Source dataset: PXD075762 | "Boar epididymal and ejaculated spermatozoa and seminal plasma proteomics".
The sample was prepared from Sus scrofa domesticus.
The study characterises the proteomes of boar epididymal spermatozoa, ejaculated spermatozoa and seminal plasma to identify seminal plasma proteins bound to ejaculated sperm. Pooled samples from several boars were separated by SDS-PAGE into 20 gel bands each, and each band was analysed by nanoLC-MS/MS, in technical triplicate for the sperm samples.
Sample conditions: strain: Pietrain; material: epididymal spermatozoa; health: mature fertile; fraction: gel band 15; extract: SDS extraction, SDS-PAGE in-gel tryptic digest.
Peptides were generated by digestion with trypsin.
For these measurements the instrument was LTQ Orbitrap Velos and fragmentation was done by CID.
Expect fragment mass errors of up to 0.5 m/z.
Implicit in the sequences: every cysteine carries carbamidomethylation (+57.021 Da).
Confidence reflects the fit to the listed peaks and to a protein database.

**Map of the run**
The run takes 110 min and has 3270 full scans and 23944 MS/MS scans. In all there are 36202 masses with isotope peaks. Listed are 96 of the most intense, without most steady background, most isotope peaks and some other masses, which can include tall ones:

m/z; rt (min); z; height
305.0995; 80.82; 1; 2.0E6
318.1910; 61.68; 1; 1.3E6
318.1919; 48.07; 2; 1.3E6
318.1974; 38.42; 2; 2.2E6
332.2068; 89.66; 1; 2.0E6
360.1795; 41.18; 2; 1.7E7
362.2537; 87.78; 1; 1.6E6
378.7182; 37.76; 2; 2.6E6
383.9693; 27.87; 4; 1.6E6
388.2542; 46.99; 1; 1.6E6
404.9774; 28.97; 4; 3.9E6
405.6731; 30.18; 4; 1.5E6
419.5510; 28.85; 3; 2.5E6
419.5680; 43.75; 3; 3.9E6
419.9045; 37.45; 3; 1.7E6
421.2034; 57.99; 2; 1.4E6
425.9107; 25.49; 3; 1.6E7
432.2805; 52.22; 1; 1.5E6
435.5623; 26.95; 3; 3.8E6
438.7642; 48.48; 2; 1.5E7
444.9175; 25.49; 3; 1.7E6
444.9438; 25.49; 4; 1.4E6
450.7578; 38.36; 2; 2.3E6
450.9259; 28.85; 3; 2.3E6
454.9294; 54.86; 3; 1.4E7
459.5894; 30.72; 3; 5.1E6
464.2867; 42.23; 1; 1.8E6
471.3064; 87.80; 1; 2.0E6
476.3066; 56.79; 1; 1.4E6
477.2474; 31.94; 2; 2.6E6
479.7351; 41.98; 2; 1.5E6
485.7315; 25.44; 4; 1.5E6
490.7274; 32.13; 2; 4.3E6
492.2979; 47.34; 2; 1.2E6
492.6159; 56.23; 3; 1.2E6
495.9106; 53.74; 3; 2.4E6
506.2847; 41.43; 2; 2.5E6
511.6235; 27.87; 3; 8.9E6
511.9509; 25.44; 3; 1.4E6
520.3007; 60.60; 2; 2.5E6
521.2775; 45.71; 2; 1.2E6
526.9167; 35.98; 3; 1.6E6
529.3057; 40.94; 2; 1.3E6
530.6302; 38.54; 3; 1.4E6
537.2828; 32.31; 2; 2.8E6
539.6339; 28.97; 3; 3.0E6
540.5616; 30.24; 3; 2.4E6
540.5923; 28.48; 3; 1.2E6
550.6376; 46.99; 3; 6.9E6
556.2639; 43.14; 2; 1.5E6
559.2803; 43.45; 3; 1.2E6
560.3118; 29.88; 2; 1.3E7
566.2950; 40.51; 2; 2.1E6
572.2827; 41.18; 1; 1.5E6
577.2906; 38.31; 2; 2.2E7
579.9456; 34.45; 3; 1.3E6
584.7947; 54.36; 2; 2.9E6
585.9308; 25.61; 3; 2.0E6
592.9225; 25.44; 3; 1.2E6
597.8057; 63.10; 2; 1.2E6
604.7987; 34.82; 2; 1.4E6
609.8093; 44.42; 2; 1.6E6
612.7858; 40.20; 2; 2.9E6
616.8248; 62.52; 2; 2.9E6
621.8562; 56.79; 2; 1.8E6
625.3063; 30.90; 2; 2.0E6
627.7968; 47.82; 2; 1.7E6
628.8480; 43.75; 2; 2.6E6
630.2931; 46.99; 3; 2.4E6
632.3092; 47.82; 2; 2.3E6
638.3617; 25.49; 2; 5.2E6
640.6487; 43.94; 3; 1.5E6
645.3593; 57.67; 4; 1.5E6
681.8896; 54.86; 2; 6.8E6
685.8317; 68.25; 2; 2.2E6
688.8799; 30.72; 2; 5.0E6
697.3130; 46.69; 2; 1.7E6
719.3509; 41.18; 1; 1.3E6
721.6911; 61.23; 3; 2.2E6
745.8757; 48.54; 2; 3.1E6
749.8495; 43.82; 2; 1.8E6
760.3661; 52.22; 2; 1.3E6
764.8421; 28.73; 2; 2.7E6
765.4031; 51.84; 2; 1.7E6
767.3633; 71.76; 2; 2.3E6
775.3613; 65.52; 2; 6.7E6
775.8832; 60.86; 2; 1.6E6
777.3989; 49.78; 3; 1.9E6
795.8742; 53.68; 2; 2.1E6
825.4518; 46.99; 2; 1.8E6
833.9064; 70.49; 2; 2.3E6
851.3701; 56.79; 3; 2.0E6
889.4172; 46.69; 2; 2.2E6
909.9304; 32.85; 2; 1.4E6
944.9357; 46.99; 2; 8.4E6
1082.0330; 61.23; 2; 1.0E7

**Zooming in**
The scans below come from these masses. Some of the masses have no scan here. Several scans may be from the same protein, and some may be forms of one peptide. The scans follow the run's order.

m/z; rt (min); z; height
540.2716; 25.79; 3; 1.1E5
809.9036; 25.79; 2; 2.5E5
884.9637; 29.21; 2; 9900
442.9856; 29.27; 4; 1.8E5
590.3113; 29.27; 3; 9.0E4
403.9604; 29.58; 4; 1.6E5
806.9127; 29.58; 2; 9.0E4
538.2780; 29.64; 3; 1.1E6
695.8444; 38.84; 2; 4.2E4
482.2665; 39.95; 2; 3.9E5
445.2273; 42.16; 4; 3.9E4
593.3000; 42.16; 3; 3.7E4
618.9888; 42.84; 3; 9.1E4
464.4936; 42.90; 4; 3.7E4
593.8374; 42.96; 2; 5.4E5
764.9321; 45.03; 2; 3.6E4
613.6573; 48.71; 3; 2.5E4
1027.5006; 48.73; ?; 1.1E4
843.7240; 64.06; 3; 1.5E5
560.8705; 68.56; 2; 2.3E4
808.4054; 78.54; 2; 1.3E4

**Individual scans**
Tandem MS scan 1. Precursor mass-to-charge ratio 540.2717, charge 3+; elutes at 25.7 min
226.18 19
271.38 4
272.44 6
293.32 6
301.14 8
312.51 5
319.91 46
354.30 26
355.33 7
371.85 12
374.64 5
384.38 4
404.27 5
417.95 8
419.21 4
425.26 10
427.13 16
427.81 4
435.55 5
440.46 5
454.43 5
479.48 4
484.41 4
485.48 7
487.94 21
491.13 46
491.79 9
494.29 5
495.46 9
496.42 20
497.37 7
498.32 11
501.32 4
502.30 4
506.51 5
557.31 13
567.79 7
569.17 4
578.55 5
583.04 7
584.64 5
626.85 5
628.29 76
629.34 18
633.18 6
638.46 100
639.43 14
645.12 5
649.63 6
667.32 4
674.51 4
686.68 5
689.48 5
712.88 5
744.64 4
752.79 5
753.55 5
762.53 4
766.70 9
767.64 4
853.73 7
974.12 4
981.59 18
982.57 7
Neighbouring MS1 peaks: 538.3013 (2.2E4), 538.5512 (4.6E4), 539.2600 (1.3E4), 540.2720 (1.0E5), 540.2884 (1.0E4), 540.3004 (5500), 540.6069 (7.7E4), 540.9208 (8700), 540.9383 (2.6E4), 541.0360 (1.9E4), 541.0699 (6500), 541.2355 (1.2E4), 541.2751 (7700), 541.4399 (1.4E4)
Possible identities:
1. M[Oxidation]PPSQAPQQPPATPR (99%)
Source protein: Dynein light chain Tctex-type 2 (DYNLT2, A0A4X1VXA3)
Annotation: 319.91 -> y6++ | 354.30 -> b7-H2O++ | 491.13 -> b9++ | 496.42 -> y9++ | 557.31 -> b5 | 628.29 -> b6 | 629.34 -> b6 13C | 638.46 -> y6 | 766.70 -> y7 | 767.64 -> y7 13C | 981.59 -> b9 | 982.57 -> b9 13C

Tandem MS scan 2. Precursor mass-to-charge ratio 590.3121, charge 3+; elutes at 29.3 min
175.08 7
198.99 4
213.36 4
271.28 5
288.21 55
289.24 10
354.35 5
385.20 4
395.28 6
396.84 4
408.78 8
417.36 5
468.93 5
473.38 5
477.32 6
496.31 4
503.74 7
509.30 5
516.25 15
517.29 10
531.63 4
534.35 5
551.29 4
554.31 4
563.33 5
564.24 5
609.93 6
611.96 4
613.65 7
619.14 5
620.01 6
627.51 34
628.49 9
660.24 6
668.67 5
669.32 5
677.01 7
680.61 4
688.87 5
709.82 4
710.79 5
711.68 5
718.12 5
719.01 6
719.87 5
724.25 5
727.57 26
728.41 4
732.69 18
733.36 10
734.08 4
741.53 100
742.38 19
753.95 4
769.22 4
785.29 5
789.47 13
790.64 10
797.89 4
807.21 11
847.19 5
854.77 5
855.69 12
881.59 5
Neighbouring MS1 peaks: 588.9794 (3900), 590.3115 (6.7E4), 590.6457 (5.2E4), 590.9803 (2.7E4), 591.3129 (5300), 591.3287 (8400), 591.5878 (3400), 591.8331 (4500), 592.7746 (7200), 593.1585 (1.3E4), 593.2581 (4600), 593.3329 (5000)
Possible identities:
1. RTHRGPQFGSEVELR (99%)
Source protein: Angiotensin-converting enzyme (ACE, F1RRW5)
Annotation: 175.08 -> y1 | 288.21 -> y2 | 468.93 -> y8++ | 516.25 -> y4 | 551.29 -> b4 | 609.93 -> y11++ | 627.51 -> b11++ | 741.53 -> b13++ | 789.47 -> y7 | 807.21 -> y14++

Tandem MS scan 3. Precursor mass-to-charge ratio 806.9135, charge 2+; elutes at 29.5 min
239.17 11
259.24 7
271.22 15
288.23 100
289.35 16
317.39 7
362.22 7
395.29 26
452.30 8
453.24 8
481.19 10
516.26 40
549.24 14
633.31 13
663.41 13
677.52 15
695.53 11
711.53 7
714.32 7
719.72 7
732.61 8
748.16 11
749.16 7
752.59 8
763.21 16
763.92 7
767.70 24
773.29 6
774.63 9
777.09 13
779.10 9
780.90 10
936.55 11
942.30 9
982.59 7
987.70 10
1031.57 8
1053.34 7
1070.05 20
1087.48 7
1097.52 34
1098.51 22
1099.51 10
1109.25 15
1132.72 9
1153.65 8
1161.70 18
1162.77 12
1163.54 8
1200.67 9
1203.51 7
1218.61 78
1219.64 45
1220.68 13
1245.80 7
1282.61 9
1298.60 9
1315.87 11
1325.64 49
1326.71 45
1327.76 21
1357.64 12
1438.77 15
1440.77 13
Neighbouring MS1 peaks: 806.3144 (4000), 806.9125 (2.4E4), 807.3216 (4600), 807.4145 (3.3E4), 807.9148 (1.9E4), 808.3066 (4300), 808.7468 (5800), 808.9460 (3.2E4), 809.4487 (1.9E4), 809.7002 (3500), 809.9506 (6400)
Compared with scan 2, this peptide measures about 156.10 Da lighter. Recurring here: that scan's y2 and y4. Moved by the same mass, divided by the ion's charge: that scan's b4 to 395.29 (b3 here), b13++ to 663.41 (b12++ here).
Possible identities:
1. THRGPQFGSEVELR (99%)
Source protein: Angiotensin-converting enzyme (ACE, F1RRW5)
Annotation: 239.17 -> b2 | 271.22 -> y2-NH3 | 288.23 -> y2 | 395.29 -> b3 | 452.30 -> b4 | 516.26 -> y4 | 549.24 -> b5 | 663.41 -> b12++ | 677.52 -> b6 | 714.32 -> y6-H2O | 732.61 -> y6 | 936.55 -> y8 | 1097.52 -> b10 | 1098.51 -> b10 13C | 1161.70 -> y10 | 1162.77 -> y10 13C | 1200.67 -> y11-H2O | 1218.61 -> y11 | 1219.64 -> y11 13C | 1325.64 -> b12 | 1326.71 -> b12 13C | 1357.64 -> y12-NH3 | 1438.77 -> b13

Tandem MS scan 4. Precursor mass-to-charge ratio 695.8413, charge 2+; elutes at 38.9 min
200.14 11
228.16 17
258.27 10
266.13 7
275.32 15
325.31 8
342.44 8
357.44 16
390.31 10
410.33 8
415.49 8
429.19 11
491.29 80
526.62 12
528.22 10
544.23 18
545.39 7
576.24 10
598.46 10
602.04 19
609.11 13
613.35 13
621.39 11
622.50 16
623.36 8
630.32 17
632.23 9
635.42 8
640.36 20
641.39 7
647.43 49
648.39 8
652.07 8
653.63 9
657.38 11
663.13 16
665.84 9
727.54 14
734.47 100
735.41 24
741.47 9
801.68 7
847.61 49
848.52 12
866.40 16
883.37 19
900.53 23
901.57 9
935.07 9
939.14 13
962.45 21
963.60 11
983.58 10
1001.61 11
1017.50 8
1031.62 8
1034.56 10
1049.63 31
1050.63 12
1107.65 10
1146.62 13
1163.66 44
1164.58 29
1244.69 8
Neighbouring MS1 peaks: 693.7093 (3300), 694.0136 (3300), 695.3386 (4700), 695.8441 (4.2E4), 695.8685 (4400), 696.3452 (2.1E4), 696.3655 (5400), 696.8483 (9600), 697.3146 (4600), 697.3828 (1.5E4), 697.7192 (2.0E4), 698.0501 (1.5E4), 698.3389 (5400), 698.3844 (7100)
Possible identities:
1. NLNSDISGVTDQK (99%)
Source protein: Uncharacterized protein (A0A8D0IXJ1)
Annotation: 200.14 -> a2 | 228.16 -> b2 | 258.27 -> y2-NH3 | 275.32 -> y2 | 325.31 -> b3-NH3 | 390.31 -> y3 | 415.49 -> y8-H2O++ | 429.19 -> b4 | 491.29 -> y4 | 544.23 -> b5 | 545.39 -> b5 13C | 640.36 -> b6-NH3 | 641.39 -> b6-NH3 13C | 647.43 -> y6 | 648.39 -> y6 13C | 657.38 -> b6 | 734.47 -> y7 | 735.41 -> y7 13C | 847.61 -> y8 | 848.52 -> y8 13C | 900.53 -> b9 | 901.57 -> b9 13C | 962.45 -> y9 | 963.60 -> y9 13C | 983.58 -> b10-H2O | 1001.61 -> b10 | 1031.62 -> y10-H2O | 1049.63 -> y10 | 1050.63 -> y10 13C | 1146.62 -> y11-NH3 | 1163.66 -> y11 | 1164.58 -> y11 13C | 1244.69 -> b12

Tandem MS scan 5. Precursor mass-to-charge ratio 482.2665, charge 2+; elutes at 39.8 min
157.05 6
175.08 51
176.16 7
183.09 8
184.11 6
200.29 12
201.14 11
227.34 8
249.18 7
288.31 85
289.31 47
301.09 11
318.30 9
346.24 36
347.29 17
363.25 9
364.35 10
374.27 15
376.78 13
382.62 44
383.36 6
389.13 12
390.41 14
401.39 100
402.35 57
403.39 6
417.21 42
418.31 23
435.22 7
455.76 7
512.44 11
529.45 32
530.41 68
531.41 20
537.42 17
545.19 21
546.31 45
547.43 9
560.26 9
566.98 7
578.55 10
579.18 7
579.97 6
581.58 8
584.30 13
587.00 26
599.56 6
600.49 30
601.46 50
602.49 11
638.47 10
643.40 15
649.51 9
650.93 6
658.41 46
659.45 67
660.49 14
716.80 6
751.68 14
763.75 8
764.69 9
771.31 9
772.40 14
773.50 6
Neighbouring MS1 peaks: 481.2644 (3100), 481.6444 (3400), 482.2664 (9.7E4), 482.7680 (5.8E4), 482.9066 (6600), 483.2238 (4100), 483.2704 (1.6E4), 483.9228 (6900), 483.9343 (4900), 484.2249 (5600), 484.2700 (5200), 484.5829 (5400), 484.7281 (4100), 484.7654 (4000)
Possible identities:
1. EAYAQILR (99%)
Source protein: Dynein light chain Tctex-type 2 (DYNLT2, A0A4X1VXA3)
Annotation: 175.08 -> y1 | 183.09 -> b2-H2O | 201.14 -> b2 | 288.31 -> y2 | 346.24 -> b3-H2O | 364.35 -> b3 | 382.62 -> y6++ | 383.36 -> y3-H2O | 401.39 -> y3 | 435.22 -> b4 | 512.44 -> y4-NH3 | 529.45 -> y4 | 546.31 -> b5-NH3 | 547.43 -> b5-NH3 13C | 600.49 -> y5 | 658.41 -> b6-H2O | 772.40 -> b7-NH3 | 773.50 -> b7-NH3 13C

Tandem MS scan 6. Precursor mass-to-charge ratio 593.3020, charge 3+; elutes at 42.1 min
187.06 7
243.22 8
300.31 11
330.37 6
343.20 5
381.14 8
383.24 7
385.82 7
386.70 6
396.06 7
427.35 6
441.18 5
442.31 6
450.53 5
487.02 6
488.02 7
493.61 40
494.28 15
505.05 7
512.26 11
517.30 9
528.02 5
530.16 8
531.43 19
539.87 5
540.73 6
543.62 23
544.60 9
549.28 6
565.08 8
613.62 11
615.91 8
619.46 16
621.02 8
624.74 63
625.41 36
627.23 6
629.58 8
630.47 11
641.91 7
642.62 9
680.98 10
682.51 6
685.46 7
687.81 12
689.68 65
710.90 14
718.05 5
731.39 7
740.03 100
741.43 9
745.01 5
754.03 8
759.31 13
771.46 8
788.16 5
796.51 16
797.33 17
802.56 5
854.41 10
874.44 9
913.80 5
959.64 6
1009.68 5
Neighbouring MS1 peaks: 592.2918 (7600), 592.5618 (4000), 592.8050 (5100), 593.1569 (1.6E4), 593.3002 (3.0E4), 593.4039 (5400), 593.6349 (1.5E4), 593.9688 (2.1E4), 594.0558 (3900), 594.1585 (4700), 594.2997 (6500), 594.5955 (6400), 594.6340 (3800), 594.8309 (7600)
Possible identities:
1. ADLTEYVSQHYKAPR (99%)
Source protein: Cytochrome b-c1 complex subunit 1, mitochondrial (UQCRC1, A0A4X1T0P2)
Annotation: 187.06 -> b2 | 300.31 -> b3 | 343.20 -> y3 | 383.24 -> b4-H2O | 450.53 -> y7++ | 493.61 -> y8++ or y12+++ | 512.26 -> b5-H2O | 530.16 -> b5 | 531.43 -> y13+++ | 543.62 -> y9++ | 624.74 -> y10++ | 689.68 -> y11++ | 740.03 -> y12++ | 754.03 -> b13++ | 771.46 -> y6 | 796.51 -> y13++ | 802.56 -> b14++ | 854.41 -> y14++

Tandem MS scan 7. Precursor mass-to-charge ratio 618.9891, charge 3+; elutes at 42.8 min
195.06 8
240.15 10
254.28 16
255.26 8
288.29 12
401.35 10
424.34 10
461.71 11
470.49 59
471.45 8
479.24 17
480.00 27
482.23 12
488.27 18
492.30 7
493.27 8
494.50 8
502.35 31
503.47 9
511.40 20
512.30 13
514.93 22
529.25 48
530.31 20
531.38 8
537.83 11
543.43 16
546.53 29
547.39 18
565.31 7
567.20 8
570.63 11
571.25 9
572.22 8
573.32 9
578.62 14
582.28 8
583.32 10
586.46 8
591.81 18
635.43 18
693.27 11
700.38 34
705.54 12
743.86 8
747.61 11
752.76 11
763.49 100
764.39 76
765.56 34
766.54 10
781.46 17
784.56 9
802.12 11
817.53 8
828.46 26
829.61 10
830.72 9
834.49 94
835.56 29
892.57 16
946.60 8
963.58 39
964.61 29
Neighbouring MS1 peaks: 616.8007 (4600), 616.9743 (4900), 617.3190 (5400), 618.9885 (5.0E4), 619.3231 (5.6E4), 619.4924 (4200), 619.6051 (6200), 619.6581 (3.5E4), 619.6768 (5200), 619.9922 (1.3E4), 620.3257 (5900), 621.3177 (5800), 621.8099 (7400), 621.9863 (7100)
Against scan 5, the neutral mass is about 891.43 Da heavier. Shared peaks include scan 5's y2, y3 and y4.
Possible identities:
1. RPSM[Oxidation]FEKEAYAQILR (99%)
Source protein: Dynein light chain Tctex-type 2 (DYNLT2, A0A4X1VXA3)
Annotation: 254.28 -> b2 | 288.29 -> y2 | 401.35 -> y3 | 482.23 -> y8++ | 488.27 -> b4 | 502.35 -> b8-H2O++ | 511.40 -> b8++ or y4-H2O | 529.25 -> y4 | 530.31 -> y4 13C | 546.53 -> y9++ | 635.43 -> b5 | 763.49 -> y6 | 784.56 -> b13++ | 817.53 -> y7-NH3 | 834.49 -> y7 | 835.56 -> y7 13C | 892.57 -> b7 | 963.58 -> y8 | 964.61 -> y8 13C

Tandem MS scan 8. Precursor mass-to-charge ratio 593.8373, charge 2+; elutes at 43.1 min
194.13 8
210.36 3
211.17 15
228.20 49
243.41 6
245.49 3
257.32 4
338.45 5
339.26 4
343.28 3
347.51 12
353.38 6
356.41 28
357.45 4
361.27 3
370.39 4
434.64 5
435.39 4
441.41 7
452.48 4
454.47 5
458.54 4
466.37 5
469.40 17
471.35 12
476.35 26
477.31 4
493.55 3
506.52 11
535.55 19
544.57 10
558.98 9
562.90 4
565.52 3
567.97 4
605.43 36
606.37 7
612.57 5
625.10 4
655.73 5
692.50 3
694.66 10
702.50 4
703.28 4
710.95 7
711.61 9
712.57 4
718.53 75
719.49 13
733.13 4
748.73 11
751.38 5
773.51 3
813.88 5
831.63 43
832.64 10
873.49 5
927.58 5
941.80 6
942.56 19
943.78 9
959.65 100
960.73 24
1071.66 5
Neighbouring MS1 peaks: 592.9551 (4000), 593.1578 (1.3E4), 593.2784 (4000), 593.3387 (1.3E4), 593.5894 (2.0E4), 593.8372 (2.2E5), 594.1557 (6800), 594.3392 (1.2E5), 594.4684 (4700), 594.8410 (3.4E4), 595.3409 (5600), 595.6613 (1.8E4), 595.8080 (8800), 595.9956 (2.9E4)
Possible identities:
1. VQQILEESLK (99%)
Source protein: Dynein light chain Tctex-type 2 (DYNLT2, A0A4X1VXA3)
Annotation: 210.36 -> b2-H2O | 211.17 -> b2-NH3 | 228.20 -> b2 | 347.51 -> y3 | 356.41 -> b3 | 357.45 -> b3 13C | 441.41 -> a4 | 452.48 -> b4-NH3 | 469.40 -> b4 | 471.35 -> y8-H2O++ | 476.35 -> y4 | 477.31 -> y4 13C | 535.55 -> y9-H2O++ | 544.57 -> y9++ | 565.52 -> b5-NH3 | 605.43 -> y5 | 606.37 -> y5 13C | 711.61 -> b6 | 712.57 -> b6 13C | 718.53 -> y6 | 719.49 -> y6 13C | 831.63 -> y7 | 832.64 -> y7 13C | 927.58 -> b8 | 942.56 -> y8-NH3 | 959.65 -> y8 | 960.73 -> y8 13C

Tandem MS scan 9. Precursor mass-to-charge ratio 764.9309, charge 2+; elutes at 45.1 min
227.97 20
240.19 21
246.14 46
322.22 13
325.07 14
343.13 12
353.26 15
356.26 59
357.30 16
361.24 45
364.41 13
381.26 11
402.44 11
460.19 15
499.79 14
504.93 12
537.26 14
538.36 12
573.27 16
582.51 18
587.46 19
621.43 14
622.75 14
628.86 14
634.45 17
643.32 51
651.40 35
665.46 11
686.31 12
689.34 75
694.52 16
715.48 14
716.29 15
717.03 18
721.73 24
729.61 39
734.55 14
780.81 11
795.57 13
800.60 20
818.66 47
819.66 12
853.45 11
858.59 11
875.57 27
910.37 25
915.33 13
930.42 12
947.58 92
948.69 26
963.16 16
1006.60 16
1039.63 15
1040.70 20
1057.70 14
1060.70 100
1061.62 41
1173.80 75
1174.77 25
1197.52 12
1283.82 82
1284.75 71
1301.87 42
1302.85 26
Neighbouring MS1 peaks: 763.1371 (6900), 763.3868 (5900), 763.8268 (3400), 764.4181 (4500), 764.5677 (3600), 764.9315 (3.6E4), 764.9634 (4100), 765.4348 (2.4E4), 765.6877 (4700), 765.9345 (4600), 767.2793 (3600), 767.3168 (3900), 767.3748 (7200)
Relative to scan 8, this peptide measures about 342.19 Da heavier. The peaks in common include scan 8's b3. Moved by the same mass: scan 8's y3 to 689.34 (y6 here), y4 to 818.66 (y7 here), y5 to 947.58 (y8 here), y6 to 1060.70 (y9 here), y7 to 1173.80 (y10 here).
Possible identities:
1. VQQILEESLKDVK (99%)
Source protein: Dynein light chain Tctex-type 2 (DYNLT2, A0A4X1VXA3)
Annotation: 246.14 -> y2 | 356.26 -> b3 | 357.30 -> b3 13C | 361.24 -> y3 | 582.51 -> b5 | 587.46 -> y10++ | 651.40 -> y11++ | 689.34 -> y6 | 694.52 -> b6-NH3 | 715.48 -> y12++ | 818.66 -> y7 | 819.66 -> y7 13C | 947.58 -> y8 | 948.69 -> y8 13C | 1040.70 -> b9 | 1060.70 -> y9 | 1061.62 -> y9 13C | 1173.80 -> y10 | 1174.77 -> y10 13C | 1283.82 -> b11 | 1284.75 -> b11 13C | 1301.87 -> y11 | 1302.85 -> y11 13C

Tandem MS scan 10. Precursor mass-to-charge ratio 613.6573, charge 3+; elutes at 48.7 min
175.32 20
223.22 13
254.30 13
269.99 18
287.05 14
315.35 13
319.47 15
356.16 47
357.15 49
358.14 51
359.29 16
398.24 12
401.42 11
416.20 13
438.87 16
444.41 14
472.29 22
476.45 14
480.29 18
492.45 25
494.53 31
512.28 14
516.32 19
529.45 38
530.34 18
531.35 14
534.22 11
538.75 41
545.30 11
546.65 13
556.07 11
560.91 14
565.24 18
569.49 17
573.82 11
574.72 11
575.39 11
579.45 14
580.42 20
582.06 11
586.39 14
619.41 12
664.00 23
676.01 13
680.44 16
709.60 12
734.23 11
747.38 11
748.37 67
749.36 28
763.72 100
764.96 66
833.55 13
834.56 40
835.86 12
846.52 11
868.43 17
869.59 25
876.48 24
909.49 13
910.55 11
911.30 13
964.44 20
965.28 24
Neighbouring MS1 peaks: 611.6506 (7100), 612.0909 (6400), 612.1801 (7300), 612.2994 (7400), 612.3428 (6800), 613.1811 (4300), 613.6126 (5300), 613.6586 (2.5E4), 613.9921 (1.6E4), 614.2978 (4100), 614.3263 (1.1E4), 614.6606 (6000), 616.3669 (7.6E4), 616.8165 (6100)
Against scan 7, this peptide measures about 16.00 Da lighter. Recurring here: that scan's b2, y3, y4, y7 and y9++. Moved by the same mass: scan 7's b4 to 472.29, b5 to 619.41, b7 to 876.48.
Possible identities:
1. RPSMFEKEAYAQILR (99%)
Source protein: Dynein light chain Tctex-type 2 (DYNLT2, A0A4X1VXA3)
Annotation: 175.32 -> y1 | 254.30 -> b2 | 401.42 -> y3 | 438.87 -> b7++ | 472.29 -> b4 | 494.53 -> b8-H2O++ or y12-H2O+++ | 529.45 -> y4 | 530.34 -> y4 13C | 538.75 -> b9++ | 546.65 -> y9++ | 619.41 -> b5 | 748.37 -> b6 | 749.36 -> b6 13C | 834.56 -> y7 | 876.48 -> b7

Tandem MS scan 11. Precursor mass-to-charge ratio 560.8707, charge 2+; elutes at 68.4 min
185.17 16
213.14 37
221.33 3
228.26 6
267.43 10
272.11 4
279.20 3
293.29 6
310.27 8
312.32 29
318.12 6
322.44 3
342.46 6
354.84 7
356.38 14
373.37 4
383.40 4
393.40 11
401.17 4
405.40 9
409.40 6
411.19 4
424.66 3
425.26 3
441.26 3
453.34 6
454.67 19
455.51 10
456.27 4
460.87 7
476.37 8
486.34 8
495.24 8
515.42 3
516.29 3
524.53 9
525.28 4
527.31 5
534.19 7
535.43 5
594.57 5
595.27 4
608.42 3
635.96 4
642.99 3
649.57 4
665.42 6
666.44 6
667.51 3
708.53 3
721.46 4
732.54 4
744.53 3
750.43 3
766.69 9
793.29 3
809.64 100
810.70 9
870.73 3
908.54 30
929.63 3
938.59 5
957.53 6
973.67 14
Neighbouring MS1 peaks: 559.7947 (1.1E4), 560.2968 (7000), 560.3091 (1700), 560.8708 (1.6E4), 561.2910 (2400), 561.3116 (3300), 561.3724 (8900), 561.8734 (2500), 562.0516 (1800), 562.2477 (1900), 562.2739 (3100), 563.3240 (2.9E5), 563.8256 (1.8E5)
Possible identities:
1. VLVPILLPEK (55%)
2. other (45%)
Source protein: Mannose-P-dolichol utilization defect 1 protein (MPDU1, F6Q635), if the peptide is right
Annotation: 185.17 -> a2 | 213.14 -> b2 | 312.32 -> b3 | 373.37 -> y3 | 405.40 -> y7++ | 409.40 -> b4 | 486.34 -> y4 | 809.64 -> y7 | 810.70 -> y7 13C | 908.54 -> y8

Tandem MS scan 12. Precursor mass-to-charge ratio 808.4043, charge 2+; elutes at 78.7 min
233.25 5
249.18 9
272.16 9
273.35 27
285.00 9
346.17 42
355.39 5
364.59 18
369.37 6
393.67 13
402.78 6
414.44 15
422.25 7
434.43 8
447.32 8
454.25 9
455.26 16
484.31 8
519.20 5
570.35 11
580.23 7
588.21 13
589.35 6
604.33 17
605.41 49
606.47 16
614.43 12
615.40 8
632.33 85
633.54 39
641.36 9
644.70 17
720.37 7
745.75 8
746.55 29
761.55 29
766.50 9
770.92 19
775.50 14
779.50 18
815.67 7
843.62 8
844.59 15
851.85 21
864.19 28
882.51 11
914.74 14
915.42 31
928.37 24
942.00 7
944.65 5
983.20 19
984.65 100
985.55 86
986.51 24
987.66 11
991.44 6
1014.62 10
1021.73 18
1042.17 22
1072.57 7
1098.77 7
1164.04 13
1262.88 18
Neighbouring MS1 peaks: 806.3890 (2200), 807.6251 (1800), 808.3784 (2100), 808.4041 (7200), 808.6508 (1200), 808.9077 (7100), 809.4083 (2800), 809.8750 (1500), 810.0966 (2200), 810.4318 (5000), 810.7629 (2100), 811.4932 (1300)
Possible identities: unassigned

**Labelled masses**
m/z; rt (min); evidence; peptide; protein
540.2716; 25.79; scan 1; M[Oxidation]PPSQAPQQPPATPR; DYNLT2
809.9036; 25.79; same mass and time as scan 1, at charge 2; M[Oxidation]PPSQAPQQPPATPR; DYNLT2
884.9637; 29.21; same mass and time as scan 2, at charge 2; RTHRGPQFGSEVELR; ACE
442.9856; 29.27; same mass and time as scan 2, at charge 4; RTHRGPQFGSEVELR; ACE
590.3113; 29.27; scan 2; RTHRGPQFGSEVELR; ACE
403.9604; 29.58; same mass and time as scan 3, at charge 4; THRGPQFGSEVELR; ACE
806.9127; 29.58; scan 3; THRGPQFGSEVELR; ACE
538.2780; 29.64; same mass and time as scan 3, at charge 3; THRGPQFGSEVELR; ACE
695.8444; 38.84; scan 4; NLNSDISGVTDQK; Uncharacterized protein (A0A8D0IXJ1)
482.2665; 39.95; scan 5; EAYAQILR; DYNLT2
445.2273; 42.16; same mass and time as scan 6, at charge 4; ADLTEYVSQHYKAPR; UQCRC1
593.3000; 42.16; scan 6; ADLTEYVSQHYKAPR; UQCRC1
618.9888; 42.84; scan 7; RPSM[Oxidation]FEKEAYAQILR; DYNLT2
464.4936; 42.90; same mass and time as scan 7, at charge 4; RPSM[Oxidation]FEKEAYAQILR; DYNLT2
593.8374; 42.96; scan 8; VQQILEESLK; DYNLT2
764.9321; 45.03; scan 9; VQQILEESLKDVK; DYNLT2
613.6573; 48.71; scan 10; RPSMFEKEAYAQILR; DYNLT2
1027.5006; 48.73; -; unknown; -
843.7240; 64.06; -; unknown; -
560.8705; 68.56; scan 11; VLVPILLPEK (uncertain); MPDU1, if the peptide is right
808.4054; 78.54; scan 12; unknown; -

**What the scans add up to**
- Scans 1, 5, 7, 8, 9 and 10: 5 peptides of Dynein light chain Tctex-type 2 (DYNLT2, A0A4X1VXA3). These scans cover residues 10-24, 28-42 and 100-112 of its 194 residues.
- Scans 2 and 3: 2 peptides of Angiotensin-converting enzyme (ACE, F1RRW5). These scans cover residues 1293-1307 of its 1309 residues.